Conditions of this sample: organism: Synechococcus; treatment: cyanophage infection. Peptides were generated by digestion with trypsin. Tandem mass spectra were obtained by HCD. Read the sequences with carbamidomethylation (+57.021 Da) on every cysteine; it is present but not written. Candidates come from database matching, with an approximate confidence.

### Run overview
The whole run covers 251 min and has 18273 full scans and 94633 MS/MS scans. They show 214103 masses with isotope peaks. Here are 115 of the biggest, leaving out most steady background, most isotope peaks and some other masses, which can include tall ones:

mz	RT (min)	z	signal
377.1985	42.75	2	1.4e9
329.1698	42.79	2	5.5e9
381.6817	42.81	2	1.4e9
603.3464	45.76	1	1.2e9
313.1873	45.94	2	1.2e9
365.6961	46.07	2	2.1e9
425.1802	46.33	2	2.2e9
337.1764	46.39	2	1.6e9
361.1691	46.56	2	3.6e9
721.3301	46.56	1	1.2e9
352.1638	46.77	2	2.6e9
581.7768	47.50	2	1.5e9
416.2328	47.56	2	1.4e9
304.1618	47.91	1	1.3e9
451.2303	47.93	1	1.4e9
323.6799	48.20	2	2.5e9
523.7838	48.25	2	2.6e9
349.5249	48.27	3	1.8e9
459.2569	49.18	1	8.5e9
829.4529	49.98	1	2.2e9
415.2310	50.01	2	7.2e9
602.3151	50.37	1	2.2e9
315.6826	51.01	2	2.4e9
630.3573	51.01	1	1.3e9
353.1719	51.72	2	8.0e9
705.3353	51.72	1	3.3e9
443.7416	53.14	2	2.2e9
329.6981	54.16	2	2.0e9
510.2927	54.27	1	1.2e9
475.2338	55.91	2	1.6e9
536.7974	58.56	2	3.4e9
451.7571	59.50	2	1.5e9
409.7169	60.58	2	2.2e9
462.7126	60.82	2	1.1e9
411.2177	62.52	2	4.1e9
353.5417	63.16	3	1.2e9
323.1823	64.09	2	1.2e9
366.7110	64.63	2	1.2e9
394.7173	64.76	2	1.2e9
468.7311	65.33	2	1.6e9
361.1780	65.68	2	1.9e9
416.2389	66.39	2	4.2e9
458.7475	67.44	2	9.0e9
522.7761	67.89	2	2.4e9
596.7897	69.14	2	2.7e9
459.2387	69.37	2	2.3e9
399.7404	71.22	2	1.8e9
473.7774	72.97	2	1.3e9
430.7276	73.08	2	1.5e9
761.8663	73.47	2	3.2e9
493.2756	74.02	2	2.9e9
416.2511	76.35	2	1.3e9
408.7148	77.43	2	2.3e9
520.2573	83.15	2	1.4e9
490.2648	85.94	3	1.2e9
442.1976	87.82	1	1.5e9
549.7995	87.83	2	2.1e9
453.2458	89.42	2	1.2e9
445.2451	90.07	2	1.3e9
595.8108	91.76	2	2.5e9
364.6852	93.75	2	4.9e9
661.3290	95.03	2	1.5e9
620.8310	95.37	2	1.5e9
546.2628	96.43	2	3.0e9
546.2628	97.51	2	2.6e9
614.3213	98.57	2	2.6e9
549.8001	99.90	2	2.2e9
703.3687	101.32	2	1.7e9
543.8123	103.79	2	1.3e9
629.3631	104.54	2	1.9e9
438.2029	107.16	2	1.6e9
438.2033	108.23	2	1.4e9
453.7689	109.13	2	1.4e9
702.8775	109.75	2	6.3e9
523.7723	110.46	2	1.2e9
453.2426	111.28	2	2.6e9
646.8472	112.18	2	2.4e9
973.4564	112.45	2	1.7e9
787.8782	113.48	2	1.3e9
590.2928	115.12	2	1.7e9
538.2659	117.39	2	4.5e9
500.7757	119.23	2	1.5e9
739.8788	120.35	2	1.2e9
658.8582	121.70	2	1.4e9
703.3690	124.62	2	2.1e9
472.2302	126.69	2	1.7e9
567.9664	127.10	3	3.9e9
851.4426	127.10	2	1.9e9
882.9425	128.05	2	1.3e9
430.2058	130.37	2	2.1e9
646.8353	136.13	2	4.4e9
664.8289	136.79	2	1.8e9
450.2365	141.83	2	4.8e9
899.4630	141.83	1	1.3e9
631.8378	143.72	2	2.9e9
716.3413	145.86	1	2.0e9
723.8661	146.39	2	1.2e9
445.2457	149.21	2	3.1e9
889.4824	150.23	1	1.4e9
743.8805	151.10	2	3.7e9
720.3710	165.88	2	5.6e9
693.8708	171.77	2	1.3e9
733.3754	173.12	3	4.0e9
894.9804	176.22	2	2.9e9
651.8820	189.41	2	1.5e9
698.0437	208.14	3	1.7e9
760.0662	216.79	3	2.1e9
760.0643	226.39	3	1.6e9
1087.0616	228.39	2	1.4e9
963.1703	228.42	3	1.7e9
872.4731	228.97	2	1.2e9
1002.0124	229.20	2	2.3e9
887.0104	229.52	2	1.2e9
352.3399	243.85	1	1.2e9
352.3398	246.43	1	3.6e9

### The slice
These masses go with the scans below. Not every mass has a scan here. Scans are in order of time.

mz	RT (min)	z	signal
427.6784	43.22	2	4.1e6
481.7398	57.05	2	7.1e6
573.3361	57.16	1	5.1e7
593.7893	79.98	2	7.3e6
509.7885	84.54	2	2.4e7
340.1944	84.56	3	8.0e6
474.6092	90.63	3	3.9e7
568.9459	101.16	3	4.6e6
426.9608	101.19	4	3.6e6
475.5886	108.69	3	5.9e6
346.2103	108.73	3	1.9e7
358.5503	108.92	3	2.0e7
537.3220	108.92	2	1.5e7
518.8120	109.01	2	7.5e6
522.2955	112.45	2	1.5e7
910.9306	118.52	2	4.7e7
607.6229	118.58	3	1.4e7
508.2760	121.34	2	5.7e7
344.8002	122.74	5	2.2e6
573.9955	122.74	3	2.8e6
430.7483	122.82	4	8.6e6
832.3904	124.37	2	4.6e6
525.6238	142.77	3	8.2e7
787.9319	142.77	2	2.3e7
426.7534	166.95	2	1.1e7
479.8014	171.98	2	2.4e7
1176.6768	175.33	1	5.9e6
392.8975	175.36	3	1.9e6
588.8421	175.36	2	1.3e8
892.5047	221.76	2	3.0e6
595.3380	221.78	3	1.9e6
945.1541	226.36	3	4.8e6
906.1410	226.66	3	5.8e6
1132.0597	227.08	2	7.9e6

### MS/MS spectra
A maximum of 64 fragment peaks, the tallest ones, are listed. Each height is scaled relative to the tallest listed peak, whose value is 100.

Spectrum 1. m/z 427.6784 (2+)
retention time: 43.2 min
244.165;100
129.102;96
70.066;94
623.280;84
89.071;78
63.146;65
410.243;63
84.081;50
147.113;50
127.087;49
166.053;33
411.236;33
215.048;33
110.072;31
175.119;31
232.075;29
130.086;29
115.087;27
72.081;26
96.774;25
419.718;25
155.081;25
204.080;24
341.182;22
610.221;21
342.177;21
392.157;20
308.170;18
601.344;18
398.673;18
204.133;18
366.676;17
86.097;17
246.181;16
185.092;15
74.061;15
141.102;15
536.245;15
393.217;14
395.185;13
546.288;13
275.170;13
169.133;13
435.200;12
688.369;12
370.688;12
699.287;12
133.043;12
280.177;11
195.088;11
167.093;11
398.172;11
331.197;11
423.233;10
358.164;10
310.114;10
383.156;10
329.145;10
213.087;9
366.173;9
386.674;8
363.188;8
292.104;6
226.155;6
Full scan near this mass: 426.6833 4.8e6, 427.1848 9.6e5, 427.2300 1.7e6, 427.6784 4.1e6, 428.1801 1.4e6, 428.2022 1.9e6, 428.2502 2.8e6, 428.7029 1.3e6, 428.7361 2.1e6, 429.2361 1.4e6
Possible peptides:
* ACSTCAGK, probability 0.99
Explained peaks:
* 74.061 = imm T
* 84.081 = imm K-17
* 129.102 = y1-18
* 130.086 = y1-17
* 133.043 = imm C(cam)
* 147.113 = y1
* 204.080 = a2
* 204.133 = y2
* 232.075 = b2
* 275.170 = y3
* 383.156 = y7-18^2
* 392.157 = y7^2
* 435.200 = y4
* 536.245 = y5
* 623.280 = y6

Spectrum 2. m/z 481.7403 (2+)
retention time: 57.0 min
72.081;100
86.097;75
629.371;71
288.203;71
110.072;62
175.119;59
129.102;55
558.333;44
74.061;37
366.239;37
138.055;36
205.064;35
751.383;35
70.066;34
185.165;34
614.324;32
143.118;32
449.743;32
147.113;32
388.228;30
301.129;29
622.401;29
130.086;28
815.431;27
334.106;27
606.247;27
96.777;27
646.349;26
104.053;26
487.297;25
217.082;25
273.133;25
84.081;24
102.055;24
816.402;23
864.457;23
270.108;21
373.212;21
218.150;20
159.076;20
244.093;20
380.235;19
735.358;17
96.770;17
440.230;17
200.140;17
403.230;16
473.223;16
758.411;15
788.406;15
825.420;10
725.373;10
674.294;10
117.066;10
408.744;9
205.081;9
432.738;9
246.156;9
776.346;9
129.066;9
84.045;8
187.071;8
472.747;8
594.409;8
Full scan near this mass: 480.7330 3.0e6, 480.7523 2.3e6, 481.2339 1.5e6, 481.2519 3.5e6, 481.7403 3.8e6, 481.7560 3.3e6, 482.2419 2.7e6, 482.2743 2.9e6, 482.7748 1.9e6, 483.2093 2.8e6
Possible peptides:
* M(+15.99)GEAAVAAAR, probability 0.99
Explained peaks:
* 72.081 = imm V
* 84.045 = imm E-18
* 102.055 = imm E
* 104.053 = imm M
* 175.119 = y1
* 205.064 = b2
* 246.156 = y2
* 270.108 = b3-64
* 334.106 = b3
* 388.228 = y4
* 473.223 = prec-17^2
* 487.297 = y5
* 558.333 = y6
* 629.371 = y7
* 758.411 = y8
* 815.431 = y9

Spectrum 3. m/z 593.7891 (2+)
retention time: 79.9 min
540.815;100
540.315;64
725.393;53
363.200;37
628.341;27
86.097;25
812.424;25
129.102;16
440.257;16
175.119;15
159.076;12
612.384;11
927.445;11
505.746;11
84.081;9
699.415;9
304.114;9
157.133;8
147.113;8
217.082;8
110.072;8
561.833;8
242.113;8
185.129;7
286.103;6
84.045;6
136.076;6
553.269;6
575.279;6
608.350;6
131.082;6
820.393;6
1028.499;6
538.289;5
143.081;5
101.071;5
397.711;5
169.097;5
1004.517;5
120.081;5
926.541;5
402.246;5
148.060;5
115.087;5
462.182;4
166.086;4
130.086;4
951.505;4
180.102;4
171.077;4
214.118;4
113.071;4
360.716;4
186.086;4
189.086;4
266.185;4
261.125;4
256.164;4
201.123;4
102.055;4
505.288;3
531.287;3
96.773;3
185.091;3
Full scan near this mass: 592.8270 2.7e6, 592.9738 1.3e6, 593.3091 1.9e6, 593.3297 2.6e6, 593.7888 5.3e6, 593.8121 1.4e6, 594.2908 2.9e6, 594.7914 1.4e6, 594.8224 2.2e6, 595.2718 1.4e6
Possible peptides: unidentified

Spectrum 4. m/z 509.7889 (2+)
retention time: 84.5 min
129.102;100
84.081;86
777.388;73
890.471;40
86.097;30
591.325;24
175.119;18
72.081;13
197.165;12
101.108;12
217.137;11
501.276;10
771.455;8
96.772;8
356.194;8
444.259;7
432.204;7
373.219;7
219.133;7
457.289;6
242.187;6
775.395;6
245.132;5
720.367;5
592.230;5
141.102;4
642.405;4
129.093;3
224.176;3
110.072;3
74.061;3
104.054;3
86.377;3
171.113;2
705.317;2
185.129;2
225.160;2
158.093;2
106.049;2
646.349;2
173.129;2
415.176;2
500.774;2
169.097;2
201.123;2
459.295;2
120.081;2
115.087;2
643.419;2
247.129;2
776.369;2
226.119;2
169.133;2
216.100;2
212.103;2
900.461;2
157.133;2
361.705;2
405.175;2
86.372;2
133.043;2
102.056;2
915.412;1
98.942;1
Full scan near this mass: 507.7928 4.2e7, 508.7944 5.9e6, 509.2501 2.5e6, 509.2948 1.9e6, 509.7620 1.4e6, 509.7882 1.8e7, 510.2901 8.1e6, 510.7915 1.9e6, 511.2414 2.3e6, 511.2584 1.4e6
Possible peptides:
* KLGEFAPTR, probability 0.99
Explained peaks:
* 74.061 = imm T
* 84.081 = imm K-17
* 86.097 = imm L/I
* 101.108 = a1
* 102.056 = imm E
* 120.081 = imm F
* 141.102 = AP-28 internal
* 158.093 = y1-17
* 169.097 = AP internal
* 171.113 = LG internal
* 175.119 = y1
* 224.176 = b2-18
* 225.160 = b2-17
* 242.187 = b2
* 356.194 = y3-17
* 373.219 = y3
* 405.175 = GEFA internal
* 444.259 = y4
* 501.276 = prec-17^2
* 591.325 = y5
* 646.349 = b6
* 720.367 = y6
* 777.388 = y7
* 890.471 = y8

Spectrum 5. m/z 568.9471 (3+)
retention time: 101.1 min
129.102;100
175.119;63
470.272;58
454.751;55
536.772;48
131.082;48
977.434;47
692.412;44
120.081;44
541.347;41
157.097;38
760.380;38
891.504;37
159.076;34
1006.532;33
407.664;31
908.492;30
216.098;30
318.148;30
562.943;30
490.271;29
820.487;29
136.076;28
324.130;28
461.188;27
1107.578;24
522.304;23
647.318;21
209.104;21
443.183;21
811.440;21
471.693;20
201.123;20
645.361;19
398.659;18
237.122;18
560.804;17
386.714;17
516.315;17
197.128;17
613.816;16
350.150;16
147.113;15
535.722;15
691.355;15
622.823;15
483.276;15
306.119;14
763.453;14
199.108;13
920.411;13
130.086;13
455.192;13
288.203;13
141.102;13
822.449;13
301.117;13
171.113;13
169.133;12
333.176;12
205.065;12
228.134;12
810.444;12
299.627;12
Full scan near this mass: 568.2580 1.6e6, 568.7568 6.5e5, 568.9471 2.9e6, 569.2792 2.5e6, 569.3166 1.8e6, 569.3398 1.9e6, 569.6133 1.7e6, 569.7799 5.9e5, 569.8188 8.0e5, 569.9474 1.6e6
Possible peptides:
* HADHHTDAGAGLFLSR, probability 0.99
Explained peaks:
* 120.081 = imm F
* 175.119 = y1
* 209.104 = b2
* 299.627 = b5^2
* 306.119 = b3-18
* 324.130 = b3
* 350.150 = b6^2
* 398.659 = b7-18^2
* 407.664 = b7^2
* 443.183 = b8^2
* 461.188 = b4
* 471.693 = b9^2
* 522.304 = y4
* 535.722 = b11^2
* 562.943 = prec-18^3
* 613.816 = y12-18^2
* 622.823 = y12^2
* 691.355 = y13^2
* 692.412 = y6
* 891.504 = y9
* 1006.532 = y10
* 1107.578 = y11

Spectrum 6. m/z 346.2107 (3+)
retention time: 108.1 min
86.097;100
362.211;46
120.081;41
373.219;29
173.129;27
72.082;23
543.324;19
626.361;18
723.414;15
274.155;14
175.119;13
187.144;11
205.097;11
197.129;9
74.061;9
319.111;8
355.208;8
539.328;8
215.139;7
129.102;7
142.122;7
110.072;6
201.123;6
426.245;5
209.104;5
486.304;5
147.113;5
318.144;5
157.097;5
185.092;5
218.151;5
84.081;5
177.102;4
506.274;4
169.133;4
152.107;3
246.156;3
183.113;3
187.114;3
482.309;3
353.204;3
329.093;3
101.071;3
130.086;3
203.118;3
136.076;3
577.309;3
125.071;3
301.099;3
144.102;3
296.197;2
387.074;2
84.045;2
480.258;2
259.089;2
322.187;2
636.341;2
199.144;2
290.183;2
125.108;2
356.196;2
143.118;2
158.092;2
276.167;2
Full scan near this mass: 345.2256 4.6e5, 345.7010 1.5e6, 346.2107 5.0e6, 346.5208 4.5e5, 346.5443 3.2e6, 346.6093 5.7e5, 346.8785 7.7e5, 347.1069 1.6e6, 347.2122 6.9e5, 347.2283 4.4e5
Possible peptides:
* LTVPSLAHAK, probability 0.99
Explained peaks:
* 72.082 = imm V
* 74.061 = y1^2
* 84.081 = imm K-17
* 86.097 = imm L/I
* 110.072 = imm H
* 129.102 = y1-18
* 130.086 = y1-17
* 147.113 = y1
* 157.097 = PS-28 internal
* 185.092 = PS internal
* 187.144 = a2
* 197.129 = b2-18
* 201.123 = y2-17
* 209.104 = AH internal
* 215.139 = b2
* 218.151 = y2
* 296.197 = b3-18
* 322.187 = LAH internal
* 353.204 = y7-18^2
* 355.208 = y3
* 362.211 = y7^2
* 426.245 = y4
* 506.274 = PSLAH internal
* 539.328 = y5
* 577.309 = PSLAHA internal
* 626.361 = y6
* 723.414 = y7

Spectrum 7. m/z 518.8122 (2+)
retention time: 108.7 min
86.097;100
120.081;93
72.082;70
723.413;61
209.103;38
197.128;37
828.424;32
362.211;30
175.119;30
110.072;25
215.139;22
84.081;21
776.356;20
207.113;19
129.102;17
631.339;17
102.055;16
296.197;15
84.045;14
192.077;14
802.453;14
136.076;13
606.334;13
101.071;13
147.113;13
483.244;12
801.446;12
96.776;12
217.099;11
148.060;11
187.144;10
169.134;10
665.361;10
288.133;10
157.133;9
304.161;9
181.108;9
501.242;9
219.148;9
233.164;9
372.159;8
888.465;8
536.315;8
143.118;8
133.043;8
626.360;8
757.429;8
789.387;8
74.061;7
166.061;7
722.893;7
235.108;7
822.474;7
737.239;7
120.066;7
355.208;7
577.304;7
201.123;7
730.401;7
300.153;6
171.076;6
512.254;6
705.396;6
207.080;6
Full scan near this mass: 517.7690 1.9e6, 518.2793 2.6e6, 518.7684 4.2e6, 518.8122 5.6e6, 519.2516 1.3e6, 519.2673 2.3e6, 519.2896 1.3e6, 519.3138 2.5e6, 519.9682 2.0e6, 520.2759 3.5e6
The same neutral mass as scan 6, at another charge. The peaks in common include scan 6's b2, y1, y3, y6, y7 and y7^2.
Possible peptides:
* LTVPSLAHAK, probability 0.98
Explained peaks:
* 72.082 = imm V
* 74.061 = imm T
* 84.081 = imm K-17
* 86.097 = imm L/I
* 110.072 = imm H
* 129.102 = y1-18
* 147.113 = y1
* 187.144 = a2
* 197.128 = b2-18
* 201.123 = y2-17
* 215.139 = b2
* 296.197 = b3-18
* 355.208 = y3
* 362.211 = y7^2
* 577.304 = PSLAHA internal
* 626.360 = y6
* 705.396 = y7-18
* 723.413 = y7
* 801.446 = b8-18
* 822.474 = y8

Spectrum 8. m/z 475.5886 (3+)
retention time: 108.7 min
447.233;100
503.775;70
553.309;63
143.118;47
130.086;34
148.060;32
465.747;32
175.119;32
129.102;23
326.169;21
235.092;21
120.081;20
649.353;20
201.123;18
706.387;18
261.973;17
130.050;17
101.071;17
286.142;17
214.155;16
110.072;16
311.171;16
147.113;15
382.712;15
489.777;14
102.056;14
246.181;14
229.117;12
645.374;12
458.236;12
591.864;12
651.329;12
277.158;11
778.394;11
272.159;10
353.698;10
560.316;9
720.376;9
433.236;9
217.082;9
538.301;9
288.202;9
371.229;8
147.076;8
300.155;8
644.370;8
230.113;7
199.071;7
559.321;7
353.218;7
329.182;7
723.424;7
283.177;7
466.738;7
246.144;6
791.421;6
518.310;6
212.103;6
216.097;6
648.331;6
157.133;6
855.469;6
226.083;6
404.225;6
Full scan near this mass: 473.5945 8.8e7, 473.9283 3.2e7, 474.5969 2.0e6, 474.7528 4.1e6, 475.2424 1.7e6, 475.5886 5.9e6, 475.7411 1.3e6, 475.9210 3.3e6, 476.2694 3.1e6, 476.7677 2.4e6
Possible peptides:
* RQQTHLELIASE, probability 0.99
Explained peaks:
* 101.071 = imm Q
* 102.056 = imm E
* 110.072 = imm H
* 130.050 = y1-18
* 148.060 = y1
* 217.082 = y2-18
* 235.092 = y2
* 272.159 = IAS internal
* 326.169 = b5^2
* 382.712 = b6^2
* 447.233 = b7^2
* 503.775 = b8^2
* 560.316 = b9^2
* 651.329 = b5

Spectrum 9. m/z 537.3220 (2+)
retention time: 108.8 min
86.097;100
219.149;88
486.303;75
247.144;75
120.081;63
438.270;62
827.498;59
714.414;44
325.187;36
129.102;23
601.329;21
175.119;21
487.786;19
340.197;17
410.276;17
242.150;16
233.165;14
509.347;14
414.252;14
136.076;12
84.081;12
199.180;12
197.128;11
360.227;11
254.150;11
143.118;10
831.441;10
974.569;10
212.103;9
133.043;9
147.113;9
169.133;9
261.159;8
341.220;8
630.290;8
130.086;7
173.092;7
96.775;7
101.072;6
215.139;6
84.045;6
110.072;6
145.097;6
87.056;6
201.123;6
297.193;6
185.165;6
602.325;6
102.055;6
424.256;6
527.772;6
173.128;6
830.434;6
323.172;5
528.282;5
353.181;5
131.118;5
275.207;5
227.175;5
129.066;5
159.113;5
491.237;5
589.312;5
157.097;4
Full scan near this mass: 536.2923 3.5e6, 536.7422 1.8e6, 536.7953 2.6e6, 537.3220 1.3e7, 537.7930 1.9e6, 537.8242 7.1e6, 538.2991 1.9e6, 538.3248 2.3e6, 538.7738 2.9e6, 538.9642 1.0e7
Possible peptides:
* VFIIDPNKK, probability 0.99
Explained peaks:
* 84.081 = imm K-17
* 86.097 = imm L/I
* 87.056 = imm N
* 120.081 = imm F
* 129.102 = y1-18
* 130.086 = y1-17
* 147.113 = y1
* 199.180 = II-28 internal
* 212.103 = PN internal
* 219.149 = a2
* 227.175 = II internal
* 233.165 = FI-28 internal
* 247.144 = b2
* 261.159 = FI internal
* 275.207 = y2
* 340.197 = PNK internal
* 360.227 = b3
* 414.252 = y7^2
* 486.303 = y4
* 487.786 = y8^2
* 601.329 = y5
* 714.414 = y6
* 827.498 = y7
* 974.569 = y8

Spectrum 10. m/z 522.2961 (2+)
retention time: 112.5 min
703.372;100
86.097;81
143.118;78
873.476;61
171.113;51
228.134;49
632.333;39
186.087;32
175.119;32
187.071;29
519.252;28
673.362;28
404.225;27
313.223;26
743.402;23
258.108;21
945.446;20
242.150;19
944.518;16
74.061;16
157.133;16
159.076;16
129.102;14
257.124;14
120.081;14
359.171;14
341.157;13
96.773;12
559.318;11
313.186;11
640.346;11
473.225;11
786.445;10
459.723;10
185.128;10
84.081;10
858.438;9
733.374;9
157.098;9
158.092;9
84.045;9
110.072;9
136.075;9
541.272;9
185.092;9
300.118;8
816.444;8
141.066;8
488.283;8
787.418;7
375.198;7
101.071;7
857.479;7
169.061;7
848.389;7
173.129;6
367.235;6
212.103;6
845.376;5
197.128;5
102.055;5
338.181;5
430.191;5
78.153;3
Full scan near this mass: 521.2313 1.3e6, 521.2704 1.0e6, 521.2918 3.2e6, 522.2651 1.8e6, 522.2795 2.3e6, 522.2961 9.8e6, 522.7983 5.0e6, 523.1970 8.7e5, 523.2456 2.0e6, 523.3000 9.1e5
Possible peptides:
* VAGIALDAASR, probability 0.99
Explained peaks:
* 86.097 = imm L/I
* 141.066 = AS-18 internal
* 143.118 = a2
* 157.133 = IA-28 internal
* 158.092 = y1-17
* 159.076 = AS internal
* 171.113 = b2
* 175.119 = y1
* 185.128 = IA internal
* 187.071 = DA internal
* 228.134 = b3
* 242.150 = AGI internal
* 258.108 = DAA internal
* 313.186 = AGIA internal
* 404.225 = y4
* 519.252 = y5
* 632.333 = y6
* 703.372 = y7
* 873.476 = y9
* 944.518 = y10

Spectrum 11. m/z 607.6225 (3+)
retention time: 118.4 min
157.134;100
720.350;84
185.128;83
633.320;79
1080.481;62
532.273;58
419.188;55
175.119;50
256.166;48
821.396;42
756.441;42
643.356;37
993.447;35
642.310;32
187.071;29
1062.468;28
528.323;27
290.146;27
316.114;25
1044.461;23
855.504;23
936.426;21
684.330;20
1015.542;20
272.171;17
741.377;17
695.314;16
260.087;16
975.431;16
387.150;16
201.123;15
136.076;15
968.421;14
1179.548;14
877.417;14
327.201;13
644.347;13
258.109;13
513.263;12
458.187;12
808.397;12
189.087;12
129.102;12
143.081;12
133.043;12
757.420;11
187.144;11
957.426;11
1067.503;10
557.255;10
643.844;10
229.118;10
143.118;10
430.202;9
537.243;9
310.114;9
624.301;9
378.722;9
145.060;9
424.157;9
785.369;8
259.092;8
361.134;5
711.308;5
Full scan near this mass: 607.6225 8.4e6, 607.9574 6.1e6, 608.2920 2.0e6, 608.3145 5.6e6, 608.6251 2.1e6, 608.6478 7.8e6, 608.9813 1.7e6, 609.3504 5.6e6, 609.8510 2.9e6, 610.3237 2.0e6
Possible peptides:
* ALAAGQ(+0.98)EVSGDTSTLEDR, probability 0.95
Explained peaks:
* 143.081 = AA internal
* 145.060 = SG internal
* 157.134 = a2
* 175.119 = y1
* 185.128 = b2
* 187.071 = GQ(+0.98) internal
* 189.087 = TS internal
* 201.123 = EV-28 internal
* 229.118 = EV internal
* 256.166 = b3
* 258.109 = AGQ(+0.98) internal
* 259.092 = Q(+0.98)E internal
* 260.087 = SGD internal
* 290.146 = y2
* 316.114 = GQ(+0.98)E internal
* 327.201 = b4
* 361.134 = SGDT internal
* 387.150 = AGQ(+0.98)E internal
* 419.188 = y3
* 513.263 = b6
* 532.273 = y4
* 624.301 = b7-18
* 633.320 = y5
* 642.310 = b7
* 720.350 = y6
* 741.377 = b8
* 821.396 = y7
* 936.426 = y8
* 975.431 = y9-18
* 993.447 = y9
* 1062.468 = y10-18
* 1080.481 = y10
* 1179.548 = y11

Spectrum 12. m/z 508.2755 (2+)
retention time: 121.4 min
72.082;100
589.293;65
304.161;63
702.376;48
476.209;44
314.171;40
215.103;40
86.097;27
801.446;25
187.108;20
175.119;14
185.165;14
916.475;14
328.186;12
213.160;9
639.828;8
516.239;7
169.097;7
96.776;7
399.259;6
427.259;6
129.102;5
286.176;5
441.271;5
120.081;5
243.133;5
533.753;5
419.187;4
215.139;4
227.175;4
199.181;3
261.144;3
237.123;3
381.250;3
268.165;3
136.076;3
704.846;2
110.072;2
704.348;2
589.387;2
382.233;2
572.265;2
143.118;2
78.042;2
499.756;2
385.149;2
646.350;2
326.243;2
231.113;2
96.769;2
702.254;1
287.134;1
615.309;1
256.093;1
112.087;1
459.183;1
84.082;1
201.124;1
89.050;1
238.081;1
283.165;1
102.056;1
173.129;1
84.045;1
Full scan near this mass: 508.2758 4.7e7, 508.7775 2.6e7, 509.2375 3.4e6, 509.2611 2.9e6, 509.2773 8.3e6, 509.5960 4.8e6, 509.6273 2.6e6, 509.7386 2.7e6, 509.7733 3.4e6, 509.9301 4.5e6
Possible peptides:
* VDVLLGDER, probability 0.99
Explained peaks:
* 72.082 = imm V
* 84.045 = imm E-18
* 86.097 = imm L/I
* 102.056 = imm E
* 112.087 = imm R-17
* 175.119 = y1
* 185.165 = VL-28 internal
* 187.108 = a2
* 199.181 = LL-28 internal
* 213.160 = VL internal
* 215.103 = b2
* 227.175 = LL internal
* 286.176 = a3
* 287.134 = y2-17
* 304.161 = y2
* 314.171 = b3
* 326.243 = VLL internal
* 328.186 = DVL internal
* 399.259 = a4
* 419.187 = y3
* 427.259 = b4
* 441.271 = DVLL internal
* 459.183 = y4-17
* 476.209 = y4
* 499.756 = prec-17^2
* 572.265 = y5-17
* 589.293 = y5
* 702.376 = y6
* 801.446 = y7
* 916.475 = y8

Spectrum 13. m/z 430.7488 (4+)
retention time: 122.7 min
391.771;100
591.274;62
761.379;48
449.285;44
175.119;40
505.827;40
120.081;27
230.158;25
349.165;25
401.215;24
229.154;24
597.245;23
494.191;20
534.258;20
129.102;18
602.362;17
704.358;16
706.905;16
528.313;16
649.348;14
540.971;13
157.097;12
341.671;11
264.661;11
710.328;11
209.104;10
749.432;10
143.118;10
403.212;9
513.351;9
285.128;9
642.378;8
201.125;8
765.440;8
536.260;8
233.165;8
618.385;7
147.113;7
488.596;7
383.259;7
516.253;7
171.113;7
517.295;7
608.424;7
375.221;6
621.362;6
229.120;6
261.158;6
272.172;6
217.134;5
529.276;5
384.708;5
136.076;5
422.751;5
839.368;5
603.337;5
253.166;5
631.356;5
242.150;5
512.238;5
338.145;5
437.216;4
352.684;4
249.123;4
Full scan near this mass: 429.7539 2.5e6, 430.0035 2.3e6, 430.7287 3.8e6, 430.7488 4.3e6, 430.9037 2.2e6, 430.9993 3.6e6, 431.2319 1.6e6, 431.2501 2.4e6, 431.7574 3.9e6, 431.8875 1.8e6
Possible peptides:
* VAHECILDLRPLKR, probability 0.99
Explained peaks:
* 143.118 = a2
* 171.113 = b2
* 175.119 = y1
* 338.145 = AHE internal
* 383.259 = y6-17^2
* 391.771 = y6^2
* 403.212 = b10^3
* 437.216 = b4
* 449.285 = y7^2
* 505.827 = y8^2
* 513.351 = y4
* 517.295 = y12^3
* 540.971 = y13^3
* 597.245 = b5
* 642.378 = y10^2
* 706.905 = y11^2
* 710.328 = b6

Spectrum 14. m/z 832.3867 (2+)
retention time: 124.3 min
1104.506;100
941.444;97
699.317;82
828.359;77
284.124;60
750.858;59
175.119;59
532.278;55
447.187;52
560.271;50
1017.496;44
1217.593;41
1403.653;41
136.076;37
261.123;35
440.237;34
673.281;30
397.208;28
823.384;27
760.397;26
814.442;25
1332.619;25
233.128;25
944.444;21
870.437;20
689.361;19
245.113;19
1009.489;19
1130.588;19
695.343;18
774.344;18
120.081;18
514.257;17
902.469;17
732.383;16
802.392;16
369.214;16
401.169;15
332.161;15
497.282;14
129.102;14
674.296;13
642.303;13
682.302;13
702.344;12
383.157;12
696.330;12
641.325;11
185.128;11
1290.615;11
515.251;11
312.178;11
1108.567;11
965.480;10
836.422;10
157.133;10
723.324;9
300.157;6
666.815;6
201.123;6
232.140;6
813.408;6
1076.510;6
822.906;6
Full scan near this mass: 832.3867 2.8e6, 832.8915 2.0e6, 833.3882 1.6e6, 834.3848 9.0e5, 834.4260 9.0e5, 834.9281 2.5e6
Possible peptides:
* YPADLYLEGSDQHR, probability 0.99
Explained peaks:
* 136.076 = imm Y
* 175.119 = y1
* 233.128 = a2
* 261.123 = b2
* 284.124 = PAD internal
* 300.157 = ADL internal
* 312.178 = y2
* 332.161 = b3
* 397.208 = PADL internal
* 440.237 = y3
* 447.187 = b4
* 532.278 = a5
* 560.271 = b5
* 666.815 = y11^2
* 699.317 = y6
* 750.858 = y13^2
* 823.384 = prec-18^2
* 828.359 = y7
* 836.422 = b7
* 941.444 = y8
* 1104.506 = y9
* 1217.593 = y10
* 1332.619 = y11
* 1403.653 = y12

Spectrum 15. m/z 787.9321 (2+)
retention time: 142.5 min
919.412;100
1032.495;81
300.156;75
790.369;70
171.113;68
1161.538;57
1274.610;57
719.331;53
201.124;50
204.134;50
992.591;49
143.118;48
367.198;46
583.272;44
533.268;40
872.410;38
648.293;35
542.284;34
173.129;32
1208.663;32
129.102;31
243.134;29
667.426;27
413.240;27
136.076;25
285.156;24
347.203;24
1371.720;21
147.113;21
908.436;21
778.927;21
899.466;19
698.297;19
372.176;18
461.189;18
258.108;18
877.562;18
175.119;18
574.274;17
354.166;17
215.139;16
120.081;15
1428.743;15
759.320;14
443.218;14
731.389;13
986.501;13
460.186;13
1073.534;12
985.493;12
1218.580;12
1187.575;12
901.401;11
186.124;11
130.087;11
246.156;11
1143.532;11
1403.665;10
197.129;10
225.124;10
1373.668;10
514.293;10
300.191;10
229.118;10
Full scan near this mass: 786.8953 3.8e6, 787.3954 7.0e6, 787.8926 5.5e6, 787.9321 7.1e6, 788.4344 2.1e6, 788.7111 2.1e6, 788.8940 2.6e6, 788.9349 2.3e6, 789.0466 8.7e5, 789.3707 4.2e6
Possible peptides:
* LGNLLRPLN(+0.98)SEYGK, probability 0.99
Explained peaks:
* 129.102 = y1-18
* 130.087 = y1-17
* 136.076 = imm Y
* 143.118 = a2
* 147.113 = y1
* 171.113 = b2
* 186.124 = y2-18
* 204.134 = y2
* 285.156 = b3
* 367.198 = y3
* 583.272 = y5
* 667.426 = b6
* 698.297 = y6
* 731.389 = y13^2
* 778.927 = prec-18^2
* 877.562 = b8
* 908.436 = y8
* 992.591 = b9
* 1208.663 = b11
* 1371.720 = b12
* 1428.743 = b13

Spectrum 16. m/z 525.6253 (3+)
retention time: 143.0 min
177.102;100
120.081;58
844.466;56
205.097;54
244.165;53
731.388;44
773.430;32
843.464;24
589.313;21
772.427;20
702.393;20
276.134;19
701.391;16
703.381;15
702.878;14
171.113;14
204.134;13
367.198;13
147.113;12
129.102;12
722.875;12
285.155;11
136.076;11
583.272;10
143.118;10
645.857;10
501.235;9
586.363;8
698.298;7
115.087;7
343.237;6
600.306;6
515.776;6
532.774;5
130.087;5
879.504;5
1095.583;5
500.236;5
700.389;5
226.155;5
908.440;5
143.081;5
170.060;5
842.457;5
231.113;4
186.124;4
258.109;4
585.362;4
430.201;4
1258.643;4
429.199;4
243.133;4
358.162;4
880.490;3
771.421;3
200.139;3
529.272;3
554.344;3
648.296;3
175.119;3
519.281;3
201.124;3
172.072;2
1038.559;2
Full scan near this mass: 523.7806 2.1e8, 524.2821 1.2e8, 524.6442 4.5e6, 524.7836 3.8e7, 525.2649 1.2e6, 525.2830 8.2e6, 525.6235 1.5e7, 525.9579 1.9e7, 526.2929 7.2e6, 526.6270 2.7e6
Same neutral mass as scan 15, at another charge. The peaks in common include scan 15's b3, y1, y2, y3, y5, y6, y8 and y13^2.
Possible peptides:
* LGNLLRPLN(+0.98)SEYGK, probability 0.99
Explained peaks:
* 129.102 = y1-18
* 130.087 = y1-17
* 136.076 = imm Y
* 143.118 = a2
* 147.113 = y1
* 171.113 = b2
* 186.124 = y2-18
* 204.134 = y2
* 285.155 = b3
* 367.198 = y3
* 532.774 = y9^2
* 583.272 = y5
* 589.313 = y10^2
* 645.857 = y11^2
* 698.298 = y6
* 702.878 = y12^2
* 703.381 = y12^2 isotope
* 722.875 = y13-17^2
* 731.388 = y13^2
* 908.440 = y8

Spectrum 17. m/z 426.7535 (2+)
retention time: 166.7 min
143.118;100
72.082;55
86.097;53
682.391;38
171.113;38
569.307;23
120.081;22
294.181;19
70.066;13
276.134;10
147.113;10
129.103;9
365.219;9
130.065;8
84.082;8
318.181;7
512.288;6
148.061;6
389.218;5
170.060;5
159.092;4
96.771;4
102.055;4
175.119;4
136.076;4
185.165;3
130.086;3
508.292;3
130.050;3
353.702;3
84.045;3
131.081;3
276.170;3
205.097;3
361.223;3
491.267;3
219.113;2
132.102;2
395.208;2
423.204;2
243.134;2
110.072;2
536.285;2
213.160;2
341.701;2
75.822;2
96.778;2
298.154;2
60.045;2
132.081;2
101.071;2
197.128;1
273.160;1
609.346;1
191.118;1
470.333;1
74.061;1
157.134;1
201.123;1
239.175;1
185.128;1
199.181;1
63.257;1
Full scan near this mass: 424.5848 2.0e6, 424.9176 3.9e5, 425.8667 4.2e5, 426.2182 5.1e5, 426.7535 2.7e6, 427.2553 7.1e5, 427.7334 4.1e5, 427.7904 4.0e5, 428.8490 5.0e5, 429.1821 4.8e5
Possible peptides:
* AVLGFAFK, probability 0.99
Explained peaks:
* 72.082 = imm V
* 84.082 = imm K-17
* 86.097 = imm L/I
* 120.081 = imm F
* 129.103 = y1-18
* 130.086 = y1-17
* 143.118 = a2
* 147.113 = y1
* 171.113 = b2
* 185.165 = VL-28 internal
* 191.118 = FA-28 internal
* 205.097 = GF internal
* 213.160 = VL internal
* 219.113 = FA internal
* 276.134 = GFA internal
* 276.170 = y2-18
* 294.181 = y2
* 318.181 = LGF internal
* 341.701 = y6^2
* 365.219 = y3
* 389.218 = LGFA internal
* 423.204 = GFAF internal
* 512.288 = y4
* 569.307 = y5
* 682.391 = y6

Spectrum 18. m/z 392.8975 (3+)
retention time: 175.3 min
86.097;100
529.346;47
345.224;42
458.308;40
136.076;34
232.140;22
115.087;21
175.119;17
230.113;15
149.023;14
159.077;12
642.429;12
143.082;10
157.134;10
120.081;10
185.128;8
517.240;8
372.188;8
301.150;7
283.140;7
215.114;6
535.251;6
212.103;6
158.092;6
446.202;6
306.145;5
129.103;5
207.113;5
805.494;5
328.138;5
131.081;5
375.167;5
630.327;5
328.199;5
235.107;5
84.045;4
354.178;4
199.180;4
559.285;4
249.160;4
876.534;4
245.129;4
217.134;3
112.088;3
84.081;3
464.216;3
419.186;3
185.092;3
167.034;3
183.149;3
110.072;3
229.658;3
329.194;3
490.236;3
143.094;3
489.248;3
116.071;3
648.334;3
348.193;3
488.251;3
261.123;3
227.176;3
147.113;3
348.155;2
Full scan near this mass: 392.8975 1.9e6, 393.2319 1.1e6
Possible peptides:
* AASAAYLALLGR, probability 0.99
Explained peaks:
* 86.097 = imm L/I
* 112.088 = imm R-17
* 115.087 = a2
* 131.081 = AS-28 internal
* 136.076 = imm Y
* 143.082 = b2
* 157.134 = LA-28 internal
* 158.092 = y1-17
* 159.077 = AS internal
* 175.119 = y1
* 185.128 = LA internal
* 199.180 = LL-28 internal
* 207.113 = AY-28 internal
* 212.103 = b3-18
* 215.114 = y2-17
* 227.176 = LL internal
* 229.658 = y4^2
* 230.113 = b3
* 232.140 = y2
* 235.107 = AY internal
* 283.140 = b4-18
* 301.150 = b4
* 306.145 = AAY internal
* 328.199 = y3-17
* 345.224 = y3
* 348.193 = AYL internal
* 354.178 = b5-18
* 372.188 = b5
* 458.308 = y4
* 517.240 = b6-18
* 529.346 = y5
* 535.251 = b6
* 630.327 = b7-18
* 642.429 = y6
* 648.334 = b7
* 805.494 = y7
* 876.534 = y8

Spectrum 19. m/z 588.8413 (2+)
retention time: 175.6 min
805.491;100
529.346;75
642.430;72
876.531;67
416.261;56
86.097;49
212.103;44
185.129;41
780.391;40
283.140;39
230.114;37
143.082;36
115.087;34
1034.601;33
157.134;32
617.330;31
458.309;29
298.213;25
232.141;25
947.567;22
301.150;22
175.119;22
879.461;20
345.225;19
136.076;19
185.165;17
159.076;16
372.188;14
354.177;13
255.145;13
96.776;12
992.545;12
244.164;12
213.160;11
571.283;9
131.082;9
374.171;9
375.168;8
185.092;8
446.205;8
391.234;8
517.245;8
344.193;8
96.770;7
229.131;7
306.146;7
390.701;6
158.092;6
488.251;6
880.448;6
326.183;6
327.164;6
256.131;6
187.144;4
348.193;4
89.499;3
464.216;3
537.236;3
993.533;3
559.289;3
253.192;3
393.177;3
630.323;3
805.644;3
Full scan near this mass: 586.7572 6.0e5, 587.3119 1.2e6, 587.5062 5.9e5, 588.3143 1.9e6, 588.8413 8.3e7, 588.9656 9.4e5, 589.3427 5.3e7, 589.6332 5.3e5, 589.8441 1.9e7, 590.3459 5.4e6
The same neutral mass as scan 18, in a different charge state and at about the same time. Shared peaks include that scan's y1, y2, y3, y4, y5, y6, y7 and y8.
Possible peptides:
* AASAAYLALLGR, probability 0.99
Explained peaks:
* 86.097 = imm L/I
* 115.087 = a2
* 131.082 = AS-28 internal
* 136.076 = imm Y
* 143.082 = b2
* 157.134 = LA-28 internal
* 158.092 = y1-17
* 159.076 = AS internal
* 175.119 = y1
* 185.129 = LA internal
* 212.103 = b3-18
* 230.114 = b3
* 232.141 = y2
* 283.140 = b4-18
* 298.213 = LAL internal
* 301.150 = b4
* 306.146 = AAY internal
* 344.193 = a5
* 345.225 = y3
* 348.193 = AYL internal
* 354.177 = b5-18
* 372.188 = b5
* 393.177 = SAAY internal
* 458.309 = y4
* 517.245 = b6-18
* 529.346 = y5
* 630.323 = b7-18
* 642.430 = y6
* 805.491 = y7
* 876.531 = y8
* 947.567 = y9
* 1034.601 = y10

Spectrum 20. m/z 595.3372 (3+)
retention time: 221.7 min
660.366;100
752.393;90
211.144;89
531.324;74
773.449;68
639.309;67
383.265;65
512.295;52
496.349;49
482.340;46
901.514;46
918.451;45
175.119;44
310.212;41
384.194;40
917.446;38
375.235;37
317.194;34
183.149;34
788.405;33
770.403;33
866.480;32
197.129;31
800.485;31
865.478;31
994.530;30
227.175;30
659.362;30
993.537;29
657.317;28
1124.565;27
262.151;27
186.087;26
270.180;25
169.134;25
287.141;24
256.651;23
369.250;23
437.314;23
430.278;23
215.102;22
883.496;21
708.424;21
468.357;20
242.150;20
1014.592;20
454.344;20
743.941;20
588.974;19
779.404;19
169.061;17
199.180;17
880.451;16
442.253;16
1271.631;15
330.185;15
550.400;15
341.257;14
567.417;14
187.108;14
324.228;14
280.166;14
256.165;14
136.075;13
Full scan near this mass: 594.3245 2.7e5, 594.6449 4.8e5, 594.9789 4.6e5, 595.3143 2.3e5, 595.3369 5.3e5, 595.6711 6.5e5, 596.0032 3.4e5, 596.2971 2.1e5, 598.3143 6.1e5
Possible peptides:
* VDVSQQLLQLETLAAR, probability 0.99
Explained peaks:
* 175.119 = y1
* 187.108 = a2
* 215.102 = b2
* 256.165 = LAA internal
* 317.194 = y3
* 430.278 = y4
* 442.253 = y8-18^2
* 531.324 = y5
* 639.309 = b6-18
* 657.317 = b6
* 660.366 = y6
* 752.393 = b7-18
* 770.403 = b7
* 773.449 = y7
* 865.478 = b8-18
* 866.480 = b8-18 isotope
* 883.496 = b8
* 901.514 = y8
* 993.537 = b9-18
* 994.530 = b9-17
* 1014.592 = y9

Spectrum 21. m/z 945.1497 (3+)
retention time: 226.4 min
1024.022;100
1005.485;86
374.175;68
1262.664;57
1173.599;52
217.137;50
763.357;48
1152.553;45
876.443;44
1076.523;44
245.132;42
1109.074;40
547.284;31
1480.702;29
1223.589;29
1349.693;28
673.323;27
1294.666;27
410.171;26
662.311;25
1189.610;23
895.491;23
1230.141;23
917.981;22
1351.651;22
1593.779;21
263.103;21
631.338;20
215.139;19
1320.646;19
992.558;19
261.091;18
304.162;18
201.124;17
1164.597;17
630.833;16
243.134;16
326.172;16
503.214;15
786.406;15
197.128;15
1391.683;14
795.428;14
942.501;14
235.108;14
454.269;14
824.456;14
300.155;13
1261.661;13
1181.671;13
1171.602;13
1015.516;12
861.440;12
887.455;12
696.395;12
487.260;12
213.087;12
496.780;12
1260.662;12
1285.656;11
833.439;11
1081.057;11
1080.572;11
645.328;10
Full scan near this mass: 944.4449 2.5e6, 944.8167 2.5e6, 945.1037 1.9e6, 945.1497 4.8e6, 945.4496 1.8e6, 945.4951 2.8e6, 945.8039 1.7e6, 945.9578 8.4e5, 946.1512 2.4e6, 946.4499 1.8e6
Possible peptides:
* IMEIEGLPDLKLEQAFELTDATAER picked at isotope +1, probability 0.99
Explained peaks:
* 197.128 = LT-18 internal
* 213.087 = PD internal
* 215.139 = LT internal
* 217.137 = a2
* 243.134 = EI internal
* 245.132 = b2
* 261.091 = ME internal
* 300.155 = IEG internal
* 304.162 = y2
* 326.172 = LPD internal
* 374.175 = b3
* 454.269 = PDLK internal
* 487.260 = b4
* 503.214 = MEIE internal
* 547.284 = y5
* 645.328 = a6
* 662.311 = y6
* 673.323 = b6
* 696.395 = PDLKLE internal
* 763.357 = y7
* 786.406 = b7
* 861.440 = y15^2
* 876.443 = y8
* 917.981 = y16^2
* 1005.485 = y9
* 1015.516 = y18-17^2
* 1024.022 = y18^2
* 1080.572 = y19^2
* 1109.074 = y20^2
* 1152.553 = y10
* 1164.597 = y21-18^2
* 1173.599 = y21^2
* 1223.589 = y11
* 1230.141 = y22^2
* 1285.656 = y23-18^2
* 1294.666 = y23^2
* 1351.651 = y12
* 1480.702 = y13
* 1593.779 = y14

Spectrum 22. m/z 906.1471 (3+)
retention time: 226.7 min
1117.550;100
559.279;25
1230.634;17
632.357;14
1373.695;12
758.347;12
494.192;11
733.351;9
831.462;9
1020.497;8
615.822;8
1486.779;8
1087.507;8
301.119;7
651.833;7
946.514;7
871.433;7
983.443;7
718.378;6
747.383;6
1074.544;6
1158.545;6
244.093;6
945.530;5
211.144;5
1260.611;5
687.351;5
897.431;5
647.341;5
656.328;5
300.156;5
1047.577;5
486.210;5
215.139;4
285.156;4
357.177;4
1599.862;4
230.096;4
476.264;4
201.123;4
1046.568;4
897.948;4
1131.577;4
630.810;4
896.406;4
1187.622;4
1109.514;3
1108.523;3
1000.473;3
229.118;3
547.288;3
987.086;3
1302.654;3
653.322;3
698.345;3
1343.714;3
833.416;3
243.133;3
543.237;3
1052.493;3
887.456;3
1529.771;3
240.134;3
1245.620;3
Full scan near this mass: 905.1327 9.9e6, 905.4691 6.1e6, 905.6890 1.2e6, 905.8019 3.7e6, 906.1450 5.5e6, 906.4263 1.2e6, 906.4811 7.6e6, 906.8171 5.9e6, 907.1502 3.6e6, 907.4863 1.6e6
Possible peptides:
* IEKFEAIDQIDAILPLCDGVMVAR, probability 0.90
Explained peaks:
* 201.123 = ID-28 internal
* 211.144 = LP internal
* 215.139 = a2
* 229.118 = ID internal
* 243.133 = b2
* 244.093 = DQ internal
* 300.156 = AID internal
* 357.177 = IDQ internal
* 476.264 = y4
* 559.279 = y10^2
* 615.822 = y11^2
* 632.357 = y6
* 647.341 = b5
* 651.833 = b11^2
* 687.351 = b12^2
* 718.378 = b6
* 747.383 = y7
* 831.462 = b7
* 1020.497 = y9
* 1074.544 = b9
* 1117.550 = y10
* 1187.622 = b10
* 1230.634 = y11
* 1302.654 = b11
* 1343.714 = y12
* 1373.695 = b12
* 1486.779 = b13
* 1529.771 = y14
* 1599.862 = b14

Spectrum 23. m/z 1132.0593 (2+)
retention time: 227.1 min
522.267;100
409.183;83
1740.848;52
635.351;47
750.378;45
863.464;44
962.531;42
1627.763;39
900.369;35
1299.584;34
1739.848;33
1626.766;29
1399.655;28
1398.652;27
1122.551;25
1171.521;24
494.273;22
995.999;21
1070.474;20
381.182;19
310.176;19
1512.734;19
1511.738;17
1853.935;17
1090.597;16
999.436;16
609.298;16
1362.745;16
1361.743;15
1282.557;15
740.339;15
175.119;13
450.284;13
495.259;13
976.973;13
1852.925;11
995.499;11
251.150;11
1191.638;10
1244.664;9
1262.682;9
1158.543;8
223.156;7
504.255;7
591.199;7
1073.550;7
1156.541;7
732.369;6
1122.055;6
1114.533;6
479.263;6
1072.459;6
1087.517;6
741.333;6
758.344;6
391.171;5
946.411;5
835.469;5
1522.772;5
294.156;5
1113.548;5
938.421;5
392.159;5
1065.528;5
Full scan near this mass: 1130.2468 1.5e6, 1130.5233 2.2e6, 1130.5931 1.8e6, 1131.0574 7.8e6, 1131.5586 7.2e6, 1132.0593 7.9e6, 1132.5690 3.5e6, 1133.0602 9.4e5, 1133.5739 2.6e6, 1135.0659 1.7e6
Possible peptides:
* N(+0.98)GVHIIDLVQTAVCMNNAYK picked at isotope +2, probability 0.90
Explained peaks:
* 223.156 = HI-28 internal
* 251.150 = HI internal
* 294.156 = GVH internal
* 310.176 = y2
* 391.171 = b4-18
* 392.159 = b4-17
* 409.183 = b4
* 479.263 = HIID internal
* 494.273 = a5
* 495.259 = y4
* 504.255 = b5-18
* 522.267 = b5
* 609.298 = y5
* 635.351 = b6
* 732.369 = b7-18
* 740.339 = y6
* 750.378 = b7
* 835.469 = a8
* 863.464 = b8
* 900.369 = y7
* 962.531 = b9
* 995.499 = y17^2
* 995.999 = y17^2 isotope
* 999.436 = y8
* 1070.474 = y9
* 1073.550 = y19^2
* 1090.597 = b10
* 1122.055 = prec-18^2
* 1122.551 = prec-17^2
* 1171.521 = y10
* 1191.638 = b11
* 1244.664 = b12-18
* 1262.682 = b12
* 1282.557 = y11-17
* 1299.584 = y11
* 1361.743 = b13
* 1362.745 = b13 isotope
* 1398.652 = y12
* 1399.655 = y12 isotope
* 1511.738 = y13
* 1512.734 = y13 isotope
* 1626.766 = y14
* 1627.763 = y14 isotope
* 1739.848 = y15
* 1740.848 = y15 isotope
* 1852.925 = y16
* 1853.935 = y16 isotope

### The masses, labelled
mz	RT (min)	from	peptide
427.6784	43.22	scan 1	ACSTCAGK
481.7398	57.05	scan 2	M(+15.99)GEAAVAAAR
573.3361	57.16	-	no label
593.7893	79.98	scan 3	no label
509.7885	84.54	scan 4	KLGEFAPTR
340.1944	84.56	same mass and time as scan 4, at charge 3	KLGEFAPTR
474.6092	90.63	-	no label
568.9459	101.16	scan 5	HADHHTDAGAGLFLSR
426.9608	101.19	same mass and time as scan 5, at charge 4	HADHHTDAGAGLFLSR
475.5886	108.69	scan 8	RQQTHLELIASE
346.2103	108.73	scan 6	LTVPSLAHAK
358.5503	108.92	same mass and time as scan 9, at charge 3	VFIIDPNKK
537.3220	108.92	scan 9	VFIIDPNKK
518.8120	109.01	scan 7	LTVPSLAHAK
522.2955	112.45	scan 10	VAGIALDAASR
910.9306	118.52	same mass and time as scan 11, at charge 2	ALAAGQ(+0.98)EVSGDTSTLEDR
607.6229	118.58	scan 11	ALAAGQ(+0.98)EVSGDTSTLEDR
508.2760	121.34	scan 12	VDVLLGDER
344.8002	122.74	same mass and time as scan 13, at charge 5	VAHECILDLRPLKR
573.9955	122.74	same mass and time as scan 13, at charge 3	VAHECILDLRPLKR
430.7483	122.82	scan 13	VAHECILDLRPLKR
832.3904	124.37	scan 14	YPADLYLEGSDQHR
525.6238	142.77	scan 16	LGNLLRPLN(+0.98)SEYGK
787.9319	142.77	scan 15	LGNLLRPLN(+0.98)SEYGK
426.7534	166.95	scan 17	AVLGFAFK
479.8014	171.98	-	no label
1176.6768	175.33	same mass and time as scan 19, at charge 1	AASAAYLALLGR
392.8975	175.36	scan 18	AASAAYLALLGR
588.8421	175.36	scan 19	AASAAYLALLGR
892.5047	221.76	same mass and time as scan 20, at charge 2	VDVSQQLLQLETLAAR
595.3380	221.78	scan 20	VDVSQQLLQLETLAAR
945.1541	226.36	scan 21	IMEIEGLPDLKLEQAFELTDATAER picked at isotope +1
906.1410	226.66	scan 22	IEKFEAIDQIDAILPLCDGVMVAR
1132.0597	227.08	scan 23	N(+0.98)GVHIIDLVQTAVCMNNAYK picked at isotope +2